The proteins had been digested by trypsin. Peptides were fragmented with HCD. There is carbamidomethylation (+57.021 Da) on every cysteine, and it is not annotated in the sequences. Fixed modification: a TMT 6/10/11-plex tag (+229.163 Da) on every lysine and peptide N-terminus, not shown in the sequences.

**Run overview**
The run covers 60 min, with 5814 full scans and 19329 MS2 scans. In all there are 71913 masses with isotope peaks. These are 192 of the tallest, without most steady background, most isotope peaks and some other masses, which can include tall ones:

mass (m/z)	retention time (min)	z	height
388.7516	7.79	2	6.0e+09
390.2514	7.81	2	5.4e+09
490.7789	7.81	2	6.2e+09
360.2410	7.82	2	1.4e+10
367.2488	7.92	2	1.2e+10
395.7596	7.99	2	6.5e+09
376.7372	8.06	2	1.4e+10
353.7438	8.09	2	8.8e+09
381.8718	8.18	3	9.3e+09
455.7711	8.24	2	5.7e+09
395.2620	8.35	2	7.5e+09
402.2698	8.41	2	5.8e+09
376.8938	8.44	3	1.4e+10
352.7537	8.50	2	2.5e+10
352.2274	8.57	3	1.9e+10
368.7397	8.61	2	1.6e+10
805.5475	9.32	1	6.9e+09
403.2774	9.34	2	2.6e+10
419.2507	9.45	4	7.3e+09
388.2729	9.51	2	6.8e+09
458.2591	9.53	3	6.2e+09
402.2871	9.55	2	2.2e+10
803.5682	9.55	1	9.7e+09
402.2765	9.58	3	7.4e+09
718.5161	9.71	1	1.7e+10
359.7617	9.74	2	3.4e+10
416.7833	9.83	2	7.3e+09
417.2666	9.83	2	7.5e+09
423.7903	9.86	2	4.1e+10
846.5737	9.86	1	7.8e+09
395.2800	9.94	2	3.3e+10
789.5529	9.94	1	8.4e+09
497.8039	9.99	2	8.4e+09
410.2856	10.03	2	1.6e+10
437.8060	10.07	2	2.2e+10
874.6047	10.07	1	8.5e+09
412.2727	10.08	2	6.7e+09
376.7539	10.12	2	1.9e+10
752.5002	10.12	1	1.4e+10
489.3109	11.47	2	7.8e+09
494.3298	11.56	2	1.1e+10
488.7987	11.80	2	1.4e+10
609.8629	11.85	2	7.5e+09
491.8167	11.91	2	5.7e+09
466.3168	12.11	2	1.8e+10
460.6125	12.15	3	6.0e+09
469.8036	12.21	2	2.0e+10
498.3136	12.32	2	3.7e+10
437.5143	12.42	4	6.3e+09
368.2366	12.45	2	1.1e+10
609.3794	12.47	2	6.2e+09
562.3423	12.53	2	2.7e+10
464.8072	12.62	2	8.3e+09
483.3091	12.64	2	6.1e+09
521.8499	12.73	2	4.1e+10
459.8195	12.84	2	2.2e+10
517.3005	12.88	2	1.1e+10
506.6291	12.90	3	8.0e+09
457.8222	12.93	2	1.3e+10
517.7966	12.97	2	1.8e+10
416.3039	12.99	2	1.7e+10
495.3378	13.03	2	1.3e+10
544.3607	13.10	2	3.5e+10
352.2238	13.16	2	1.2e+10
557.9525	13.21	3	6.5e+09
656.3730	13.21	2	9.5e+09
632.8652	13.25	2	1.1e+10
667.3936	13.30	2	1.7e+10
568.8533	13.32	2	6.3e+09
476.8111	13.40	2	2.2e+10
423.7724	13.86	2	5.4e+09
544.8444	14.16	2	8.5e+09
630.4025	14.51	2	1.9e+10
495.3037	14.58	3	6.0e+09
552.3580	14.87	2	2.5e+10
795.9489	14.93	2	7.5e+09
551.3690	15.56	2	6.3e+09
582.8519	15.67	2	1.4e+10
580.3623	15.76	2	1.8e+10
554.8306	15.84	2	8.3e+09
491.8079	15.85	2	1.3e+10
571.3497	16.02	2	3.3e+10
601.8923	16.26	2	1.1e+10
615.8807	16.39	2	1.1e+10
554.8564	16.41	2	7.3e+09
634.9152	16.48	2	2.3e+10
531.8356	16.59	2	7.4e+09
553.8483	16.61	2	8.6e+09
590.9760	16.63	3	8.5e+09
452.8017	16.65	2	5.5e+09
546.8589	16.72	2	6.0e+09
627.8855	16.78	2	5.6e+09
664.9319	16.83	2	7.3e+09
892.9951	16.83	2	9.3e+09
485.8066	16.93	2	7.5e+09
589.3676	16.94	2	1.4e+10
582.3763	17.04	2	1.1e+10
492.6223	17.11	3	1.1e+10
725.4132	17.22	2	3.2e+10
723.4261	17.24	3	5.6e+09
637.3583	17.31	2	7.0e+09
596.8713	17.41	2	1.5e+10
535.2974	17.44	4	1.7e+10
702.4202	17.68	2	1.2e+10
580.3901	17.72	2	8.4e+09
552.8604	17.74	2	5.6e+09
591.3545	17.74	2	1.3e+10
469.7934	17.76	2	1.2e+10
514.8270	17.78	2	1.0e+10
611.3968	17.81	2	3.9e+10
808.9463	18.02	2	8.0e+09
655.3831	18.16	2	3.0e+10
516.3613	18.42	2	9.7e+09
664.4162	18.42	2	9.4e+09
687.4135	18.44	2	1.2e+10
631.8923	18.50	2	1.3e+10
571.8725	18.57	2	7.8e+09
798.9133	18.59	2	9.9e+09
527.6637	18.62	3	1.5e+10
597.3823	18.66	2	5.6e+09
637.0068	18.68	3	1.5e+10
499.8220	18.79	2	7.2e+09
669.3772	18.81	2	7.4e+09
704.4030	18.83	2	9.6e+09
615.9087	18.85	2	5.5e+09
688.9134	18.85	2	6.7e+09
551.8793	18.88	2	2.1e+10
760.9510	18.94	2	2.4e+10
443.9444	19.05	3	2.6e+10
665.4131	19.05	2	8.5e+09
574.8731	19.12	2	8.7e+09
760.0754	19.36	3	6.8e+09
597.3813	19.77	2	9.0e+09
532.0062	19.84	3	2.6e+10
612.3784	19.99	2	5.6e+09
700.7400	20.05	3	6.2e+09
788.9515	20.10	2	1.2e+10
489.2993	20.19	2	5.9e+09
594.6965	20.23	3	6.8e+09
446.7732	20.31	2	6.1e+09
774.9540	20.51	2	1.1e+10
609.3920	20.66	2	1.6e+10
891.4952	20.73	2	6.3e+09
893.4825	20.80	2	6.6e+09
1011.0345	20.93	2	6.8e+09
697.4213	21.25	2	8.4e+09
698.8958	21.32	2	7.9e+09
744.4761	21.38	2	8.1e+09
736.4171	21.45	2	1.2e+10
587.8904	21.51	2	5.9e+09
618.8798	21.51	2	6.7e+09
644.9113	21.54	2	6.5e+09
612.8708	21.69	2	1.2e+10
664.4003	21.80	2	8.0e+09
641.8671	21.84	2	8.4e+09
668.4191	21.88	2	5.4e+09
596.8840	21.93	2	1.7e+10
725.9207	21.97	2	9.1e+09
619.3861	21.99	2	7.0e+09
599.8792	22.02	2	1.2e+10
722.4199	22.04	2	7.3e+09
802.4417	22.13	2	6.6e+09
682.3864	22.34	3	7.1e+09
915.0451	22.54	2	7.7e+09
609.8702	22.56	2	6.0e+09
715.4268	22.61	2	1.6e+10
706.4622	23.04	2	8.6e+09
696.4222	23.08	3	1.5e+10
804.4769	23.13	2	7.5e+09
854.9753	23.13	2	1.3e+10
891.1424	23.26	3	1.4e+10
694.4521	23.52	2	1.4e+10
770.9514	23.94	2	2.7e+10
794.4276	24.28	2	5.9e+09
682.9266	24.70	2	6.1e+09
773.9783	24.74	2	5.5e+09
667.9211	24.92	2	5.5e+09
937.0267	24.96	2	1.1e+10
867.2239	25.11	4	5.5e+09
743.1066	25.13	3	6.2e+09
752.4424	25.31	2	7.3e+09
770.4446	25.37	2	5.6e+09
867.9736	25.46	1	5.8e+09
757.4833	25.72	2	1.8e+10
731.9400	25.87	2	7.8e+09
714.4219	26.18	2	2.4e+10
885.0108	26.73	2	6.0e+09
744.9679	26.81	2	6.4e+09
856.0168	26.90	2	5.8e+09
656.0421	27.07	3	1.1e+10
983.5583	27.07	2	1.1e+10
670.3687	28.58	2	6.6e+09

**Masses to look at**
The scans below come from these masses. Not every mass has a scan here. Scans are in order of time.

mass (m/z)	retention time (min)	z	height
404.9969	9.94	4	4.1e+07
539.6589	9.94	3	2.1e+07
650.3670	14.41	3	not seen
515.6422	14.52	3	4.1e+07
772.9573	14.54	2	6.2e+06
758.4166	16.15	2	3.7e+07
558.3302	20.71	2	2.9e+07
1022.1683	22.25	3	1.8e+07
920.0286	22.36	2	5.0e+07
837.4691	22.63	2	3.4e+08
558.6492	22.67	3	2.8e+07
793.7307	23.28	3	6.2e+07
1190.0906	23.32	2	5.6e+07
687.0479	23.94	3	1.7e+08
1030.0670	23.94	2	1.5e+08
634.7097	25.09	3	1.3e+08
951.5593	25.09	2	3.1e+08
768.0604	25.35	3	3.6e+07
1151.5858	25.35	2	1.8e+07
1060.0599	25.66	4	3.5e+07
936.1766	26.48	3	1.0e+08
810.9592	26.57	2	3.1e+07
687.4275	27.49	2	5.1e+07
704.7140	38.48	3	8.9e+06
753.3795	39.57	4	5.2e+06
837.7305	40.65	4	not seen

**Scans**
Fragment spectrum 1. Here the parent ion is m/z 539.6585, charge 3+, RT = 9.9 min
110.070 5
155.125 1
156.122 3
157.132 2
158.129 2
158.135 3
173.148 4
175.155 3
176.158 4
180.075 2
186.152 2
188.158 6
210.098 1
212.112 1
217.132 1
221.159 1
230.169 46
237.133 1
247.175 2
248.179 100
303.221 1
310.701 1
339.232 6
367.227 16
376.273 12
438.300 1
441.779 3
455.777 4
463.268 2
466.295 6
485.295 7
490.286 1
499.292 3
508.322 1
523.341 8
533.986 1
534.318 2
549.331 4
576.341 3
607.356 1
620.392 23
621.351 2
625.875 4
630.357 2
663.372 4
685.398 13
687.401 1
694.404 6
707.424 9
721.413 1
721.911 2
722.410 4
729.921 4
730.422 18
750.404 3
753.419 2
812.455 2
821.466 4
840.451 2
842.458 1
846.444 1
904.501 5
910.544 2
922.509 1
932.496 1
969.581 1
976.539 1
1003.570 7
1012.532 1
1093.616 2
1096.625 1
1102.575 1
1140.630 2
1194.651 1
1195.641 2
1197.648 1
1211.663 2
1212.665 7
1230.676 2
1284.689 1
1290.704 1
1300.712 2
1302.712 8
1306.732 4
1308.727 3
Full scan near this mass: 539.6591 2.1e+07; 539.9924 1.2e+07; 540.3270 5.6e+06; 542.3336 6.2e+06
Peptide: HSGEKPFK (confidence 90%)
Explained peaks: 376.27 (y1), 523.34 (y2), 620.39 (y3), 310.70 (y3^2), 625.88 (y7^2), 367.23 (b1), 499.29 (b5^2), 621.35 (b7^2), 490.29 (b5-18^2), 339.23 (a1), 533.99 (prec-17^3), 110.07 (immonium H), 230.17 (tag ion), 534.32 (prec-17^3 M+1)

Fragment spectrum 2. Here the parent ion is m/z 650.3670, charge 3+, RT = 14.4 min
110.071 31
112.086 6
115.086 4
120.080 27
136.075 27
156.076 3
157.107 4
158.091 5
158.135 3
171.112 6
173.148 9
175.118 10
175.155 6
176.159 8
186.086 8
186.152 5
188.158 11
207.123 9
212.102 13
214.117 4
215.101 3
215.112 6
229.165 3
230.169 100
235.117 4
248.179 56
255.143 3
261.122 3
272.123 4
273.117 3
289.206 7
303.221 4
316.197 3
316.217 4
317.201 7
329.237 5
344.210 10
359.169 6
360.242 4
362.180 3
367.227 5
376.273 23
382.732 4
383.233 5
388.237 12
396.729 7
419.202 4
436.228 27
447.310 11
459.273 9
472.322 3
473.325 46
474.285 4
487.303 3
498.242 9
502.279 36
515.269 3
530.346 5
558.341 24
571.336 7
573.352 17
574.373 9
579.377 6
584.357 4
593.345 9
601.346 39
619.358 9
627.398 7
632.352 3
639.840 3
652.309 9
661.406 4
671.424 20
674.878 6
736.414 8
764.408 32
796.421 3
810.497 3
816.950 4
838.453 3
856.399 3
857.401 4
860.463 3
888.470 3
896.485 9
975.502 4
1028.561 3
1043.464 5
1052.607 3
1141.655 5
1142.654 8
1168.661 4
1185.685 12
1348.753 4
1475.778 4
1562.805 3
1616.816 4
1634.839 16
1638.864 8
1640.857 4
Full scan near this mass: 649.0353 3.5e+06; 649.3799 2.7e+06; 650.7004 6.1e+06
Peptide: SANVYPNFRPTPK (confidence 99%)
Explained peaks: 376.27 (y1), 473.33 (y2), 574.37 (y3), 671.42 (y4), 1185.69 (y8), 593.35 (y8^2), 1348.75 (y9), 674.88 (y9^2), 816.95 (y12^2), 317.20 (b1), 388.24 (b2), 502.28 (b3), 601.35 (b4), 764.41 (b5), 975.50 (b7), 639.84 (b9^2), 810.50 (y5-17), 1168.66 (y8-17), 289.21 (a1), 360.24 (a2), 474.29 (a3), 573.35 (a4), 736.41 (a5), 359.17 (PNF internal), 515.27 (PNFR internal), 112.09 (immonium R-17), 120.08 (immonium F), 136.08 (immonium Y), 230.17 (tag ion)

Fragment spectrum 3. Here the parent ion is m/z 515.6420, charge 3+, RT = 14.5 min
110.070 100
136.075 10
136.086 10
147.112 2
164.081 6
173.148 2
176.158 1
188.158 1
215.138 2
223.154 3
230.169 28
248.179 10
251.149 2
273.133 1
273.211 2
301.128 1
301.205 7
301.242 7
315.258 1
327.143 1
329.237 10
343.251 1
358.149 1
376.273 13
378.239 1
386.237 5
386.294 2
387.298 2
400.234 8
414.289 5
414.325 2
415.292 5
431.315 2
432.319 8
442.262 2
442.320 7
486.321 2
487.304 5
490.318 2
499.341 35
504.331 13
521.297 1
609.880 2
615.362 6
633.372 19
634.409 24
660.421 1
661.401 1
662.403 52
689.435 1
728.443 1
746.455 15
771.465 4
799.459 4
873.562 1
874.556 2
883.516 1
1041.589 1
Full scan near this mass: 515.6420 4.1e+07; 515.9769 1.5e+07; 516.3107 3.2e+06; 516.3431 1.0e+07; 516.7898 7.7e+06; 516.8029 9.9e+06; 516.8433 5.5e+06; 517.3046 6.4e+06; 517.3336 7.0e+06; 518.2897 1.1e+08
Peptide: VIGYHLEQK (confidence 99%)
Explained peaks: 376.27 (y1), 504.33 (y2), 633.37 (y3), 746.46 (y4), 883.52 (y5), 442.26 (y5^2), 329.24 (b1), 442.32 (b2), 499.34 (b3), 662.40 (b4), 799.46 (b5), 400.23 (b5^2), 1041.59 (b7), 521.30 (b7^2), 486.32 (y2-18), 487.30 (y2-17), 615.36 (y3-18), 728.44 (y4-18), 301.24 (a1), 414.33 (a2), 634.41 (a4), 771.47 (a5), 223.15 (HL-28 internal), 251.15 (HL internal), 273.13 (YH-28 internal), 301.13 (YH internal), 358.15 (GYH internal), 110.07 (immonium H), 136.08 (immonium Y), 230.17 (tag ion)

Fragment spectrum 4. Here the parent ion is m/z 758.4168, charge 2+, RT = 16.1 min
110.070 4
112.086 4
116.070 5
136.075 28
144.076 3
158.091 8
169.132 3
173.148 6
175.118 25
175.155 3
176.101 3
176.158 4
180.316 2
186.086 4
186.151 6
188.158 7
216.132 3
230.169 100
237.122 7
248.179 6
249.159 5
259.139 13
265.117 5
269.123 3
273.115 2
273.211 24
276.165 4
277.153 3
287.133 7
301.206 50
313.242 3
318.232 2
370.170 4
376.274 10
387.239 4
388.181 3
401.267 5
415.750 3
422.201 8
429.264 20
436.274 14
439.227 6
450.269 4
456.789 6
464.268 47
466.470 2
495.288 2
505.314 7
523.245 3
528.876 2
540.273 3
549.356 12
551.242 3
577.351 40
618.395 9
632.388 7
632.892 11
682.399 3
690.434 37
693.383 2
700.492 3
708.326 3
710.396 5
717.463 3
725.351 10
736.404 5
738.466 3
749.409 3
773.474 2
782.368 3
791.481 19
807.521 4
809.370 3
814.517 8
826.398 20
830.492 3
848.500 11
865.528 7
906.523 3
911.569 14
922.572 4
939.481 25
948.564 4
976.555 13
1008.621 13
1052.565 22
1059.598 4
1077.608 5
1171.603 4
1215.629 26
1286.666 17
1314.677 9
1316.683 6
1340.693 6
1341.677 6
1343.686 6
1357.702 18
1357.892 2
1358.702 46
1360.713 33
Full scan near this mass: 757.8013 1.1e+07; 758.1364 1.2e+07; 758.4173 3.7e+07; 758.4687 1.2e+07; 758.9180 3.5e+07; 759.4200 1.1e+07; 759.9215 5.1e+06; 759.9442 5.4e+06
Peptide: AYIITGQTYTR (confidence 99%)
Explained peaks: 175.12 (y1), 276.17 (y2), 439.23 (y3), 540.27 (y4), 725.35 (y6), 826.40 (y7), 939.48 (y8), 1052.57 (y9), 1215.63 (y10), 301.21 (b1), 464.27 (b2), 577.35 (b3), 690.43 (b4), 791.48 (b5), 848.50 (b6), 976.56 (b7), 1077.61 (b8), 158.09 (y1-17), 259.14 (y2-17), 422.20 (y3-17), 523.25 (y4-17), 708.33 (y6-17), 809.37 (y7-17), 773.47 (b5-18), 830.49 (b6-18), 1059.60 (b8-18), 273.21 (a1), 436.27 (a2), 549.36 (a3), 948.56 (a7), 749.41 (prec-18^2), 186.09 (GQ internal), 237.12 (TY-28 internal), 249.16 (YI-28 internal), 265.12 (TY internal), 269.12 (TGQ-18 internal), 277.15 (YI internal), 287.13 (TGQ internal), 388.18 (TGQT internal), 112.09 (immonium R-17), 136.08 (immonium Y), 230.17 (tag ion)

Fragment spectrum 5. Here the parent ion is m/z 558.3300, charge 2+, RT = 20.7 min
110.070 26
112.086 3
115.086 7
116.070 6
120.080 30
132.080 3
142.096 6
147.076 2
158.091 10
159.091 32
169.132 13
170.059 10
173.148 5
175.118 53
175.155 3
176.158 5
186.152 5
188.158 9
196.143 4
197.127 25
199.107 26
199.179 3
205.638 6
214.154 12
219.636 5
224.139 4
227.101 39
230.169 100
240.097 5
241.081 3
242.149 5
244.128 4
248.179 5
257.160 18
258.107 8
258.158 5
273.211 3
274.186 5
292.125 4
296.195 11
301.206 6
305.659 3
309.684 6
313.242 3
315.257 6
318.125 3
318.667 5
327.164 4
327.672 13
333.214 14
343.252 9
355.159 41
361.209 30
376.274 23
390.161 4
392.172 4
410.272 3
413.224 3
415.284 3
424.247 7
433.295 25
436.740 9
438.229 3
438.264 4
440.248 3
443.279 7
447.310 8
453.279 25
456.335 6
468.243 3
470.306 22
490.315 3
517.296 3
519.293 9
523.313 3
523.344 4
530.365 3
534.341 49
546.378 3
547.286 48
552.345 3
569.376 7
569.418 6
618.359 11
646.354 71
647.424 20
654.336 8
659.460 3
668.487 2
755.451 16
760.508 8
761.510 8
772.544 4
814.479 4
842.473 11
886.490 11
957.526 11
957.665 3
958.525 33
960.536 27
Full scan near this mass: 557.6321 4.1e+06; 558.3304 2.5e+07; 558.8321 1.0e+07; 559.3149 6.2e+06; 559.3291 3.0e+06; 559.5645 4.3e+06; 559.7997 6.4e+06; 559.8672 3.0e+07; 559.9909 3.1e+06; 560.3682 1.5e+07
Peptide: MWVPVVR (confidence 95%)
Explained peaks: 175.12 (y1), 274.19 (y2), 470.31 (y4), 569.38 (y5), 755.45 (y6), 361.21 (b1), 547.29 (b2), 646.35 (b3), 842.47 (b5), 158.09 (y1-17), 257.16 (y2-17), 453.28 (y4-17), 552.35 (y5-17), 333.21 (a1), 519.29 (a2), 618.36 (a3), 814.48 (a5), 296.20 (VPV internal), 112.09 (immonium R-17), 159.09 (immonium W), 230.17 (tag ion)

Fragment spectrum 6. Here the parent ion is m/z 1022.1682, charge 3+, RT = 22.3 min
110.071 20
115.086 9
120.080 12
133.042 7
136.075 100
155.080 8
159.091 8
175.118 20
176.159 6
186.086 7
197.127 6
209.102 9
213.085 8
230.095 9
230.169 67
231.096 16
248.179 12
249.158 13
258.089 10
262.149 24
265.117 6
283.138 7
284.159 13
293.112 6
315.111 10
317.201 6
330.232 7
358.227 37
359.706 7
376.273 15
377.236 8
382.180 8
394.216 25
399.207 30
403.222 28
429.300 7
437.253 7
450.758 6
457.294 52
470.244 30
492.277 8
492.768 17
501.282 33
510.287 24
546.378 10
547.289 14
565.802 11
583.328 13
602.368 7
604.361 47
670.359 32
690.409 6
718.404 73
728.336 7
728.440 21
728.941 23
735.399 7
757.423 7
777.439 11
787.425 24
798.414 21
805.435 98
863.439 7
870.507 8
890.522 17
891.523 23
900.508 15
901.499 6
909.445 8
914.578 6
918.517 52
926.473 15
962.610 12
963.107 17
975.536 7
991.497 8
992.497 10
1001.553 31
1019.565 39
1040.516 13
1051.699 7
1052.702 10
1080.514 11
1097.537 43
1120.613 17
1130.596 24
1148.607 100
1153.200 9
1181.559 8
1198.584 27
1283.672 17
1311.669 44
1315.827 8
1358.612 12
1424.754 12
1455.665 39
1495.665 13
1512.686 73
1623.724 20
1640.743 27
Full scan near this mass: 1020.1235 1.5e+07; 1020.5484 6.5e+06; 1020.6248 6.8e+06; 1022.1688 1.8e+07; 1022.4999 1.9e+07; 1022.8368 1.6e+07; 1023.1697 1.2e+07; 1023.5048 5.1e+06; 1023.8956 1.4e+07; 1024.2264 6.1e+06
Peptide: QVFNSLTEYIQGPCTGNQQSLAHSR (confidence 99%)
Explained peaks: 175.12 (y1), 262.15 (y2), 399.21 (y3), 470.24 (y4), 583.33 (y5), 670.36 (y6), 798.41 (y7), 926.47 (y8), 1040.52 (y9), 1097.54 (y10), 1198.58 (y11), 1358.61 (y12), 1455.67 (y13), 728.34 (y13^2), 1512.69 (y14), 1640.74 (y15), 358.23 (b1), 457.29 (b2), 604.36 (b3), 718.40 (b4), 805.44 (b5), 918.52 (b6), 1019.57 (b7), 1148.61 (b8), 1311.67 (b9), 1424.75 (b10), 382.18 (y3-17), 909.45 (y8-17), 1080.51 (y10-17), 1181.56 (y11-17), 1495.67 (y14-17), 1623.72 (y15-17), 787.43 (b5-18), 900.51 (b6-18), 901.50 (b6-17), 1001.55 (b7-18), 1130.60 (b8-18), 330.23 (a1), 429.30 (a2), 690.41 (a4), 777.44 (a5), 890.52 (a6), 1120.61 (a8), 1283.67 (a9), 155.08 (GP internal), 186.09 (QG internal), 209.10 (AH internal), 213.09 (TE-18 internal), 230.10 (PC-28 internal), 231.10 (TE internal), 258.09 (PC internal), 265.12 (EY-28 internal), 283.14 (QGP internal), 293.11 (EY internal), 315.11 (GPC internal), 110.07 (immonium H), 120.08 (immonium F), 133.04 (immonium C(cam)), 136.08 (immonium Y), 230.17 (tag ion)

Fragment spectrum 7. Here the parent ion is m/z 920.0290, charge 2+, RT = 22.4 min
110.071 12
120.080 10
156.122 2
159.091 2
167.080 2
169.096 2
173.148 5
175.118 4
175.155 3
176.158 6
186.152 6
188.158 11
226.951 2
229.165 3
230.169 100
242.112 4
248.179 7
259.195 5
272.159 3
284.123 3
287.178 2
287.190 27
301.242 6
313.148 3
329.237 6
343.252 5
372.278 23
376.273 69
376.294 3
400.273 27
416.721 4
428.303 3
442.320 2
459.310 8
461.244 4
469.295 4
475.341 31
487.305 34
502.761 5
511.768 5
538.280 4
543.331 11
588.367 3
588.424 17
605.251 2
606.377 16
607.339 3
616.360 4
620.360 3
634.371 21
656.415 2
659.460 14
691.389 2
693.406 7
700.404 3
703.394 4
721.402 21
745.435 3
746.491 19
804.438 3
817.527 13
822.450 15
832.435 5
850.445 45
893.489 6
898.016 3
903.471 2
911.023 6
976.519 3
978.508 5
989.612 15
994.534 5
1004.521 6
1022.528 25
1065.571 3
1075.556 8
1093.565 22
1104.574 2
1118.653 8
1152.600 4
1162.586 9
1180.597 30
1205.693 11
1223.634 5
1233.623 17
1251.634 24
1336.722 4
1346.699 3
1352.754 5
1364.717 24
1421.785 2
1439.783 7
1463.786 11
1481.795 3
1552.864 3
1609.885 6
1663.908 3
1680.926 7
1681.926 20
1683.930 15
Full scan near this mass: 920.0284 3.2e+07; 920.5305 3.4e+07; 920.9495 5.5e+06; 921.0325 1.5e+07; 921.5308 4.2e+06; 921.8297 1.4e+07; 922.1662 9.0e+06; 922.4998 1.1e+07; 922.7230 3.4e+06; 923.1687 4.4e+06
Peptide: GLSFSEATASALVK (confidence 99%)
Explained peaks: 376.27 (y1), 475.34 (y2), 588.42 (y3), 659.46 (y4), 746.49 (y5), 817.53 (y6), 989.61 (y8), 1118.65 (y9), 1205.69 (y10), 1352.75 (y11), 1439.78 (y12), 1552.86 (y13), 287.19 (b1), 400.27 (b2), 487.31 (b3), 634.37 (b4), 721.40 (b5), 850.45 (b6), 1022.53 (b8), 1093.57 (b9), 1180.60 (b10), 1251.63 (b11), 1364.72 (b12), 1463.79 (b13), 1421.79 (y12-18), 469.30 (b3-18), 616.36 (b4-18), 703.39 (b5-18), 832.44 (b6-18), 903.47 (b7-18), 1004.52 (b8-18), 1075.56 (b9-18), 1162.59 (b10-18), 1233.62 (b11-18), 1346.70 (b12-18), 259.20 (a1), 372.28 (a2), 459.31 (a3), 606.38 (a4), 693.41 (a5), 822.45 (a6), 994.53 (a8), 1065.57 (a9), 1152.60 (a10), 1223.63 (a11), 1336.72 (a12), 911.02 (prec-18^2), 272.16 (SAL internal), 120.08 (immonium F), 230.17 (tag ion)

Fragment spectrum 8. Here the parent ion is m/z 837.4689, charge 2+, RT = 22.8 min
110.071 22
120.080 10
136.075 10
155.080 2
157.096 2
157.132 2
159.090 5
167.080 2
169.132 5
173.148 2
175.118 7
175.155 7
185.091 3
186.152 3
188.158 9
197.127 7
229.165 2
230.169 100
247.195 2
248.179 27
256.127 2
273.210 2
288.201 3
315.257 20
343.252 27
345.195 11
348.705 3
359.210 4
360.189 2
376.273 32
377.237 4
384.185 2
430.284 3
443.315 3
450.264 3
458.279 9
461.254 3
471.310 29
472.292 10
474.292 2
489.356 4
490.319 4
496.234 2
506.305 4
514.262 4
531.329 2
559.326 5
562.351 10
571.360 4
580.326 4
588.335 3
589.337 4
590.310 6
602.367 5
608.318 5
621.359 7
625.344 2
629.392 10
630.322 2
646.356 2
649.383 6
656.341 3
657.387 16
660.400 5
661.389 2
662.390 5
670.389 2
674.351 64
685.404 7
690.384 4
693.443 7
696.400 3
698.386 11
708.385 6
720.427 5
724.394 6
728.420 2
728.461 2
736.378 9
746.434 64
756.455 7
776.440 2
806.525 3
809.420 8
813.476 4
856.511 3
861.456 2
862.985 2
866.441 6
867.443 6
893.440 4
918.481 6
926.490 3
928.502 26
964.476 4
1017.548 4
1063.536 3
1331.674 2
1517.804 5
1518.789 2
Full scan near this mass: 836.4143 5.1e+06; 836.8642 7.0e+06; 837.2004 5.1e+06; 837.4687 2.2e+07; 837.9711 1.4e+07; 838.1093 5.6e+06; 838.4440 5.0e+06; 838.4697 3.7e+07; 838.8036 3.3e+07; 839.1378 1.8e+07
Peptide: IQWVGDPSWK (confidence 99%)
Explained peaks: 376.27 (y1), 562.35 (y2), 649.38 (y3), 746.43 (y4), 861.46 (y5), 918.48 (y6), 1017.55 (y7), 1331.67 (y9), 343.25 (b1), 471.31 (b2), 657.39 (b3), 756.46 (b4), 813.48 (b5), 928.50 (b6), 728.42 (y4-18), 315.26 (a1), 443.32 (a2), 629.39 (a3), 728.46 (a4), 159.09 (immonium W), 230.17 (tag ion)

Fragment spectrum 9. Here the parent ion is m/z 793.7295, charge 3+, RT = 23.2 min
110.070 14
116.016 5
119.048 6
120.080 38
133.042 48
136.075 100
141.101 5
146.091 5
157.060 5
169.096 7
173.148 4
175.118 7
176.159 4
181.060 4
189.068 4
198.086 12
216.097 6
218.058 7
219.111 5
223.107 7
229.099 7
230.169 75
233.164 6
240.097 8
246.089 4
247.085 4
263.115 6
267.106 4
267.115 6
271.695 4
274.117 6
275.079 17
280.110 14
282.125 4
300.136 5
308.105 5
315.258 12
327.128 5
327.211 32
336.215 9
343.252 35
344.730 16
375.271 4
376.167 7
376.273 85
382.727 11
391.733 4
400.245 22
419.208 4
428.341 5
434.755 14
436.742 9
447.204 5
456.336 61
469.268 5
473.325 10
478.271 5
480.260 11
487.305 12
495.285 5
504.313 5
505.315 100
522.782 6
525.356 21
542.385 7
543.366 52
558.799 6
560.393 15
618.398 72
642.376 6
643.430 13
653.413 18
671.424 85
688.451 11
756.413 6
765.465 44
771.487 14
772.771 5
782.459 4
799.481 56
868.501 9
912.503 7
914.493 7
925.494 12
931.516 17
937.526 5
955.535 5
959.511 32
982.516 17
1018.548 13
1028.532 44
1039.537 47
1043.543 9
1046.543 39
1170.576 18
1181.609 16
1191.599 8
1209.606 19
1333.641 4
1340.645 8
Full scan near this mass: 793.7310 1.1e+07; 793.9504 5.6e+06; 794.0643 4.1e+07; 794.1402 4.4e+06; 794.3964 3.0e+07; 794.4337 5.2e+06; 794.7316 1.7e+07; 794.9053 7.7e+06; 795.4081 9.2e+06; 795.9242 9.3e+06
Peptide: LLSQQCSYMGGCFLEK (confidence 99%)
Explained peaks: 376.27 (y1), 505.32 (y2), 618.40 (y3), 765.47 (y4), 925.49 (y5), 982.52 (y6), 1039.54 (y7), 1170.58 (y8), 1333.64 (y9), 343.25 (b1), 456.34 (b2), 543.37 (b3), 671.42 (b4), 799.48 (b5), 959.51 (b6), 1046.54 (b7), 1209.61 (b8), 1340.65 (b9), 487.31 (y2-18), 525.36 (b3-18), 653.41 (b4-18), 782.46 (b5-17), 1028.53 (b7-18), 1191.60 (b8-18), 315.26 (a1), 428.34 (a2), 643.43 (a4), 771.49 (a5), 931.52 (a6), 1018.55 (a7), 1181.61 (a8), 189.07 (MG internal), 198.09 (SQ-18 internal), 216.10 (SQ internal), 218.06 (GC internal), 246.09 (MGG internal), 275.08 (GGC internal), 280.11 (CF-28 internal), 308.11 (CF internal), 120.08 (immonium F), 133.04 (immonium C(cam)), 136.08 (immonium Y), 230.17 (tag ion)

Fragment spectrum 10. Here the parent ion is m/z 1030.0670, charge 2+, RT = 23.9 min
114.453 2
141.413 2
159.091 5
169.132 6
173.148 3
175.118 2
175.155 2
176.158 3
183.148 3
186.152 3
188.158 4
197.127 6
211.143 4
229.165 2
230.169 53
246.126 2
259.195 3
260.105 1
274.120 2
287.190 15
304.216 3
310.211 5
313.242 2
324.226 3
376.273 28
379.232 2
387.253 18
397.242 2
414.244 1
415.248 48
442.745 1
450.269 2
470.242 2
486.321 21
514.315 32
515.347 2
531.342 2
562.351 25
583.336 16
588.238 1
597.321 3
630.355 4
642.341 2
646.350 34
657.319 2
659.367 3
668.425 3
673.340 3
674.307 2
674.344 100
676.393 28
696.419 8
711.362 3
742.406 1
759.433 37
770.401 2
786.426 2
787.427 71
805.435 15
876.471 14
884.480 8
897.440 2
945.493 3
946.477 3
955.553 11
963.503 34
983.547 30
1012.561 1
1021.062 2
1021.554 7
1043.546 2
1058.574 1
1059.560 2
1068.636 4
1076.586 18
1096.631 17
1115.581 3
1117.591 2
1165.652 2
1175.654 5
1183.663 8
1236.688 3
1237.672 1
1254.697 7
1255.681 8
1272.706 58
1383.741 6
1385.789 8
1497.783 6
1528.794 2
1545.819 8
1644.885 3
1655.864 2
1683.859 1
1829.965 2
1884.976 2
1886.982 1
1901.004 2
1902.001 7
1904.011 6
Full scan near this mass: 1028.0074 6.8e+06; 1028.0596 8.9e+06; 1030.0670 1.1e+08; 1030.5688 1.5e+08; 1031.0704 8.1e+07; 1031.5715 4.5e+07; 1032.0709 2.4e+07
Peptide: GQVCLPVISAENWK (confidence 99%)
Explained peaks: 376.27 (y1), 562.35 (y2), 676.39 (y3), 805.44 (y4), 876.47 (y5), 963.50 (y6), 1076.59 (y7), 1175.65 (y8), 1272.71 (y9), 1385.79 (y10), 1545.82 (y11), 1644.89 (y12), 287.19 (b1), 415.25 (b2), 514.32 (b3), 674.34 (b4), 787.43 (b5), 884.48 (b6), 983.55 (b7), 1096.63 (b8), 1183.66 (b9), 1254.70 (b10), 1383.74 (b11), 1497.78 (b12), 1683.86 (b13), 659.37 (y3-17), 945.49 (y6-18), 946.48 (y6-17), 1058.57 (y7-18), 1059.56 (y7-17), 1255.68 (y9-17), 1528.79 (y11-17), 657.32 (b4-17), 770.40 (b5-17), 1165.65 (b9-18), 1236.69 (b10-18), 1237.67 (b10-17), 259.20 (a1), 387.25 (a2), 486.32 (a3), 646.35 (a4), 759.43 (a5), 955.55 (a7), 1068.64 (a8), 1655.86 (a13), 1021.06 (prec-18^2), 1021.55 (prec-17^2), 169.13 (PV-28 internal), 183.15 (LP-28 internal), 197.13 (PV internal), 211.14 (LP internal), 246.13 (CL-28 internal), 260.11 (VC internal), 274.12 (CL internal), 310.21 (LPV internal), 397.24 (PVIS internal), 470.24 (VCLP internal), 597.32 (PVISAE internal), 159.09 (immonium W), 230.17 (tag ion)

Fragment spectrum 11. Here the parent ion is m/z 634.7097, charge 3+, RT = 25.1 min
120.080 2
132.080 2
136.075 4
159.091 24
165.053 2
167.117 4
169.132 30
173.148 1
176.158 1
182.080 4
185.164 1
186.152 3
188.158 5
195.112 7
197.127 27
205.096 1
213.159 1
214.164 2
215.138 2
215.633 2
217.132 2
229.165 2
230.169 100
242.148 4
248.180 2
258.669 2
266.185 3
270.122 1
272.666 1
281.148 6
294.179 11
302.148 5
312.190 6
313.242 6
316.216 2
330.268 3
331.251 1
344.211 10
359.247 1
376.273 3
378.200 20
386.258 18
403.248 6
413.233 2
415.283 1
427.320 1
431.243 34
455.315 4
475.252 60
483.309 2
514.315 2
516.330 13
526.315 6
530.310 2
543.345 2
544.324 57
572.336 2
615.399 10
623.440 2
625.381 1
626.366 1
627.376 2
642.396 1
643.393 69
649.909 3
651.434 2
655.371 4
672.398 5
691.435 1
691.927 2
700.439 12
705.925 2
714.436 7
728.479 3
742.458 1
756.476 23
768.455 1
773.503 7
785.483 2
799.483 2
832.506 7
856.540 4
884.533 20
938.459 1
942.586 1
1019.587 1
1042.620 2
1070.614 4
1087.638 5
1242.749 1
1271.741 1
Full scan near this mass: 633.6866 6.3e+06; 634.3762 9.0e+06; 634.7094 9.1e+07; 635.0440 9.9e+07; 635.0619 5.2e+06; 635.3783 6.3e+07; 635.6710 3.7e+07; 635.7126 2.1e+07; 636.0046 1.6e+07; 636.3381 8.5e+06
Peptide: NSLVLQWKPPVY (confidence 99%)
Explained peaks: 182.08 (y1), 281.15 (y2), 378.20 (y3), 475.25 (y4), 832.51 (y5), 344.21 (b1), 431.24 (b2), 544.32 (b3), 643.39 (b4), 756.48 (b5), 884.53 (b6), 1070.61 (b7), 714.44 (b8^2), 413.23 (b2-18), 526.32 (b3-18), 625.38 (b4-18), 626.37 (b4-17), 705.93 (b8-17^2), 316.22 (a1), 403.25 (a2), 516.33 (a3), 615.40 (a4), 728.48 (a5), 856.54 (a6), 1042.62 (a7), 167.12 (PP-28 internal), 169.13 (PV-28 internal), 185.16 (LV-28 internal), 195.11 (PP internal), 197.13 (PV internal), 213.16 (LV internal), 242.15 (LQ internal), 294.18 (PPV internal), 427.32 (KP-28 internal), 455.32 (KP internal), 651.43 (KPPV internal), 672.40 (QWK internal), 785.48 (LQWK internal), 136.08 (immonium Y), 159.09 (immonium W), 230.17 (tag ion)

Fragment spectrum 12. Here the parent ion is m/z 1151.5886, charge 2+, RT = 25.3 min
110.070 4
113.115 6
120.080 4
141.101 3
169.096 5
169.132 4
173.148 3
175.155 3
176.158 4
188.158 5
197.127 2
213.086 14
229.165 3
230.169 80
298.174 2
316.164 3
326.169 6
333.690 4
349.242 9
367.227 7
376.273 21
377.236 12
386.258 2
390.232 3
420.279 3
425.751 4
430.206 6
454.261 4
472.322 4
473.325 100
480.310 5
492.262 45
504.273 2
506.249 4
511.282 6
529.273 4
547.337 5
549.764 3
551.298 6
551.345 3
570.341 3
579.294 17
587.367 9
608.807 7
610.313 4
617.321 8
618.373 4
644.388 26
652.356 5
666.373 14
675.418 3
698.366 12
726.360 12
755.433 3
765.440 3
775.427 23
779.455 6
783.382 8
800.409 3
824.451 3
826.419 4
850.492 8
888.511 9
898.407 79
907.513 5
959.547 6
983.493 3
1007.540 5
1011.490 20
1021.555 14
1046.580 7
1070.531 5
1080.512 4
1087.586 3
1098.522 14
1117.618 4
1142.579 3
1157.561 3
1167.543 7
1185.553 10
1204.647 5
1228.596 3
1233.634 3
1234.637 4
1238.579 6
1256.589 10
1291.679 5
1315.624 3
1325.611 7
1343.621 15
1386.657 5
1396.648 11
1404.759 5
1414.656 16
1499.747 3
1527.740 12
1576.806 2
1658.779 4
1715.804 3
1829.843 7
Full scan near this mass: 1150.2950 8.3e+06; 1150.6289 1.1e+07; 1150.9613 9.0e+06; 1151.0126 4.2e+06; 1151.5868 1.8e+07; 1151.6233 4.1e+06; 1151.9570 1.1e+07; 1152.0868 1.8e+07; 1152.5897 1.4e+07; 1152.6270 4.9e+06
Peptide: FDSFGDLSSASAIMGNPK (confidence 99%)
Explained peaks: 376.27 (y1), 473.33 (y2), 587.37 (y3), 644.39 (y4), 775.43 (y5), 888.51 (y6), 959.55 (y7), 1046.58 (y8), 1117.62 (y9), 1204.65 (y10), 1291.68 (y11), 1404.76 (y12), 1576.81 (y14), 377.24 (b1), 492.26 (b2), 579.29 (b3), 726.36 (b4), 783.38 (b5), 898.41 (b6), 1011.49 (b7), 1098.52 (b8), 1185.55 (b9), 1256.59 (b10), 1343.62 (b11), 1414.66 (b12), 1527.74 (b13), 1658.78 (b14), 1715.80 (b15), 1829.84 (b16), 570.34 (y3-17), 1080.51 (b8-18), 1167.54 (b9-18), 1238.58 (b10-18), 1325.61 (b11-18), 1396.65 (b12-18), 349.24 (a1), 551.30 (a3), 698.37 (a4), 983.49 (a7), 1070.53 (a8), 1157.56 (a9), 1228.60 (a10), 1315.62 (a11), 1386.66 (a12), 1499.75 (a13), 1142.58 (prec-18^2), 316.16 (AIM internal), 120.08 (immonium F), 230.17 (tag ion)

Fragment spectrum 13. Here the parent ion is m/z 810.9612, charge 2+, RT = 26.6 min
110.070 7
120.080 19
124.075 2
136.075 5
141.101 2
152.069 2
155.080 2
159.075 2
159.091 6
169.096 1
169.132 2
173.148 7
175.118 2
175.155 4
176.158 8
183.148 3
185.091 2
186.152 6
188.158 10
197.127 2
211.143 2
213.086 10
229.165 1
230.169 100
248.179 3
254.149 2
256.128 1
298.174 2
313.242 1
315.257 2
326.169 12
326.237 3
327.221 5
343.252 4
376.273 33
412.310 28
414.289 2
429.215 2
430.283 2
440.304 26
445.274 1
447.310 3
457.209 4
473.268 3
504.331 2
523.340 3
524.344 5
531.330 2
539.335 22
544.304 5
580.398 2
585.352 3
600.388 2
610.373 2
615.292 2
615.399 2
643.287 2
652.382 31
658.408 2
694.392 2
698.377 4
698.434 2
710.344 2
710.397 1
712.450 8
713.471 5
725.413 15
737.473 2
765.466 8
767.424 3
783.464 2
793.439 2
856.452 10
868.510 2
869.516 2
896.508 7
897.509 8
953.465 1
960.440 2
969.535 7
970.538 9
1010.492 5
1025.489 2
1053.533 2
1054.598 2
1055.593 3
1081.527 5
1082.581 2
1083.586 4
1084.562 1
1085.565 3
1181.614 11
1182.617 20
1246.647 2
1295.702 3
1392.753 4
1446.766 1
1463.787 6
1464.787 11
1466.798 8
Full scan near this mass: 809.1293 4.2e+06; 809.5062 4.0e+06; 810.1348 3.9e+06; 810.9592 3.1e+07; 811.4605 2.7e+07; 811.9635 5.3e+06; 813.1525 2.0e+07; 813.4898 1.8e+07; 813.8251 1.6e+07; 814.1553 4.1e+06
Peptide: PLPDIMWYK (confidence 99%)
Explained peaks: 376.27 (y1), 539.34 (y2), 725.41 (y3), 856.45 (y4), 969.54 (y5), 1084.56 (y6), 1181.61 (y7), 327.22 (b1), 440.30 (b2), 652.38 (b4), 765.47 (b5), 896.51 (b6), 1082.58 (b7), 412.31 (a2), 737.47 (a5), 868.51 (a6), 326.17 (LPD internal), 457.21 (PDIM internal), 643.29 (PDIMW internal), 136.08 (immonium Y), 159.09 (immonium W), 230.17 (tag ion), 869.52 (a6 M+1)

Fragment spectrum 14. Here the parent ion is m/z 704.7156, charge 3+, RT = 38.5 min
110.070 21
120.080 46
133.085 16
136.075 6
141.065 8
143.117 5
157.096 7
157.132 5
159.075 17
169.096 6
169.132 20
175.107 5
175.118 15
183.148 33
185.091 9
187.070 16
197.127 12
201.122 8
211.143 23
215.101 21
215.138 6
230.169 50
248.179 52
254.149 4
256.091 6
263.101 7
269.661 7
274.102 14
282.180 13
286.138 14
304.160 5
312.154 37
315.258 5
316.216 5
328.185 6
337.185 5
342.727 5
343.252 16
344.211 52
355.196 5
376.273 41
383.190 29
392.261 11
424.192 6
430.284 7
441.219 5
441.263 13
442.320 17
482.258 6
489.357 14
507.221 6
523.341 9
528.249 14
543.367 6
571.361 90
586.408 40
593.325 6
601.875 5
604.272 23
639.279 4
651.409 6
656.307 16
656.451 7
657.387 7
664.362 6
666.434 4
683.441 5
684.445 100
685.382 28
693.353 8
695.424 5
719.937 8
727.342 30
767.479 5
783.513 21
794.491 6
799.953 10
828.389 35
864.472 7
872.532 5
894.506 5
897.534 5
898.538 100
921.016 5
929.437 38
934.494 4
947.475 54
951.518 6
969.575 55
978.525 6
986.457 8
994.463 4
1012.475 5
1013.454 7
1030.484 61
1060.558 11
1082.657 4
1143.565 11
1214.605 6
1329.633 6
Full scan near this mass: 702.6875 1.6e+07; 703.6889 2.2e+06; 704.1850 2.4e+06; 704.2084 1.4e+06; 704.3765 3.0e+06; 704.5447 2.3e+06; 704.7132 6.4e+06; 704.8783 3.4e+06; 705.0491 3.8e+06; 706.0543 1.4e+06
Peptide: IVEIVDAITTTAQSHQ[+0.9840]R (confidence 99%)
Explained peaks: 175.12 (y1), 304.16 (y2), 441.22 (y3), 528.25 (y4), 656.31 (y5), 727.34 (y6), 828.39 (y7), 929.44 (y8), 1030.48 (y9), 1143.57 (y10), 1214.61 (y11), 1329.63 (y12), 343.25 (b1), 442.32 (b2), 571.36 (b3), 684.45 (b4), 783.51 (b5), 898.54 (b6), 969.58 (b7), 1082.66 (b8), 424.19 (y3-17), 639.28 (y5-17), 1012.48 (y9-18), 1013.45 (y9-17), 666.43 (b4-18), 315.26 (a1), 543.37 (a3), 656.45 (a4), 159.08 (DA-28 internal), 187.07 (DA internal), 197.13 (IT-18 internal), 215.10 (VD internal), 215.14 (IT internal), 286.14 (VDA internal), 328.19 (IVD internal), 110.07 (immonium H), 230.17 (tag ion)

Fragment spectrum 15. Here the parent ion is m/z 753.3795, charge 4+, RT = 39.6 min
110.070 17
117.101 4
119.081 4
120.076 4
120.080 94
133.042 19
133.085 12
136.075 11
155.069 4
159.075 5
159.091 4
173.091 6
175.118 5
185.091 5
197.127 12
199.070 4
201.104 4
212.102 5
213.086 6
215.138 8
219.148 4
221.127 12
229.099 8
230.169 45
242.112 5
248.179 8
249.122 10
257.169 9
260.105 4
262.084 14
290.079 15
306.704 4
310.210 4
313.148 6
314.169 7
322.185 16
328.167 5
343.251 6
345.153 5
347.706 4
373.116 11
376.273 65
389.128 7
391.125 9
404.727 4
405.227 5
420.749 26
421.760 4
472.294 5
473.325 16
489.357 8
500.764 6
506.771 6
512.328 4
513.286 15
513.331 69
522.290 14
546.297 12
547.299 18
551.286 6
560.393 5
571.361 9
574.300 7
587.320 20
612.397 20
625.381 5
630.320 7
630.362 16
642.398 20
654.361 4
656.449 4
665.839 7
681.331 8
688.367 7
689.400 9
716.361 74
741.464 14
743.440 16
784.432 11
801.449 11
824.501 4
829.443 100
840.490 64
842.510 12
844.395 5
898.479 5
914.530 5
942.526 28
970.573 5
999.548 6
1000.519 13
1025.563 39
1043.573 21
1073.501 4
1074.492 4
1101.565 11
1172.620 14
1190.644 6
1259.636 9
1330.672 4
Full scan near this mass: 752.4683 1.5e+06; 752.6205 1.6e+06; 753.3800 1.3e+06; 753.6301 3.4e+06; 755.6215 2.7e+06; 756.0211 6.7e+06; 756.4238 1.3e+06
Peptide: IEDELITFVCETASATCPMVHK at M+1 (confidence 99%)
Explained peaks: 376.27 (y1), 513.33 (y2), 257.17 (y2^2), 612.40 (y3), 306.70 (y3^2), 743.44 (y4), 840.49 (y5), 420.75 (y5^2), 1000.52 (y6), 500.76 (y6^2), 1101.57 (y7), 551.29 (y7^2), 1259.64 (y9), 630.32 (y9^2), 1330.67 (y10), 665.84 (y10^2), 343.25 (b1), 472.29 (b2), 587.32 (b3), 716.36 (b4), 829.44 (b5), 942.53 (b6), 1043.57 (b7), 1190.64 (b8), 1025.56 (b7-18), 688.37 (a4), 801.45 (a5), 914.53 (a6), 159.08 (AS internal), 173.09 (TA internal), 197.13 (IT-18 internal), 201.10 (PM-28 internal), 215.14 (IT internal), 221.13 (TF-28 internal), 229.10 (PM internal), 249.12 (TF internal), 260.11 (VC internal), 262.08 (TC internal), 290.08 (CE internal), 328.17 (PMV internal), 373.12 (CET-18 internal), 389.13 (CPM internal), 391.13 (CET internal), 110.07 (immonium H), 120.08 (immonium F), 133.04 (immonium C(cam)), 230.17 (tag ion)

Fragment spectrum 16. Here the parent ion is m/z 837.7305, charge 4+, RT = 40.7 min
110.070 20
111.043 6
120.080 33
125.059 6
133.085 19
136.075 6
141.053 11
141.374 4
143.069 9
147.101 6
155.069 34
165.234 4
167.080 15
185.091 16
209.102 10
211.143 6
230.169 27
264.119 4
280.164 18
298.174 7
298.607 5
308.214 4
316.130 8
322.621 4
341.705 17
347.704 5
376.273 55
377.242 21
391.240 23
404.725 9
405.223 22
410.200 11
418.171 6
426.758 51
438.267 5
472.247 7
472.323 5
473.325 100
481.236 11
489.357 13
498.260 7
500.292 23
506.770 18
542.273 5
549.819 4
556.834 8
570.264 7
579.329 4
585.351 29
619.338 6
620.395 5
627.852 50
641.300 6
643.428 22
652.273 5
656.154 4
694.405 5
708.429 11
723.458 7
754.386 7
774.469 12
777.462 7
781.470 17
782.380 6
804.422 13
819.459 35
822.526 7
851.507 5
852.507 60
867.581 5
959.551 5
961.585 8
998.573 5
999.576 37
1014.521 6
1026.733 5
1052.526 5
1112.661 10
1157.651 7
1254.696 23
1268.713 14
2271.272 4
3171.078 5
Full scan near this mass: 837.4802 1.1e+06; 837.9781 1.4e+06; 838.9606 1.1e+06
Peptide: IQNPVAFLSSVLPSLPSIPPTNAMGLPK at M+1 (confidence 90%)
Explained peaks: 376.27 (y1), 473.33 (y2), 643.43 (y4), 774.47 (y5), 959.55 (y7), 1157.65 (y9), 579.33 (y9^2), 1254.70 (y10), 627.85 (y10^2), 585.35 (b3), 781.47 (b5), 852.51 (b6), 999.58 (b7), 1112.66 (b8), 619.34 (y10-17^2), 1268.71 (b10-18), 167.08 (PS-18 internal), 185.09 (PS internal), 211.14 (LP internal), 280.16 (LPS-18 internal), 298.17 (LPS internal), 410.20 (PPTN internal), 418.17 (TNAM internal), 481.24 (PPTNA internal), 120.08 (immonium F), 230.17 (tag ion)

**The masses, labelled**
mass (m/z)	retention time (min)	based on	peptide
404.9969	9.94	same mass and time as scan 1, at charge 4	HSGEKPFK
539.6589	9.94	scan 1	HSGEKPFK
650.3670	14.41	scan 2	SANVYPNFRPTPK
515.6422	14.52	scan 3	VIGYHLEQK
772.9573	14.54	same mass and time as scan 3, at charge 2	VIGYHLEQK
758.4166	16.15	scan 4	AYIITGQTYTR
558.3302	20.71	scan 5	MWVPVVR
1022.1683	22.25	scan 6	QVFNSLTEYIQGPCTGNQQSLAHSR
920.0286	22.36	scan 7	GLSFSEATASALVK
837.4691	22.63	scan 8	IQWVGDPSWK
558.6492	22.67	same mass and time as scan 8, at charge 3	IQWVGDPSWK
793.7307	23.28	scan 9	LLSQQCSYMGGCFLEK
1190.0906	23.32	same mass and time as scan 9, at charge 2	LLSQQCSYMGGCFLEK
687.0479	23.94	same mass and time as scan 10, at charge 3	GQVCLPVISAENWK
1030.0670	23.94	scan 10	GQVCLPVISAENWK
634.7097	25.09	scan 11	NSLVLQWKPPVY
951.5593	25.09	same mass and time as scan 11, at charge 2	NSLVLQWKPPVY
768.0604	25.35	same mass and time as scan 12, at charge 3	FDSFGDLSSASAIMGNPK
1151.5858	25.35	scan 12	FDSFGDLSSASAIMGNPK
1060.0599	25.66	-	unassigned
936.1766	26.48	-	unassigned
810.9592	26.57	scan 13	PLPDIMWYK
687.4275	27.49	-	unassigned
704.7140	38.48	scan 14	IVEIVDAITTTAQSHQ[+0.9840]R
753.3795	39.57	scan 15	IEDELITFVCETASATCPMVHK at M+1
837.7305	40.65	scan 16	IQNPVAFLSSVLPSLPSIPPTNAMGLPK at M+1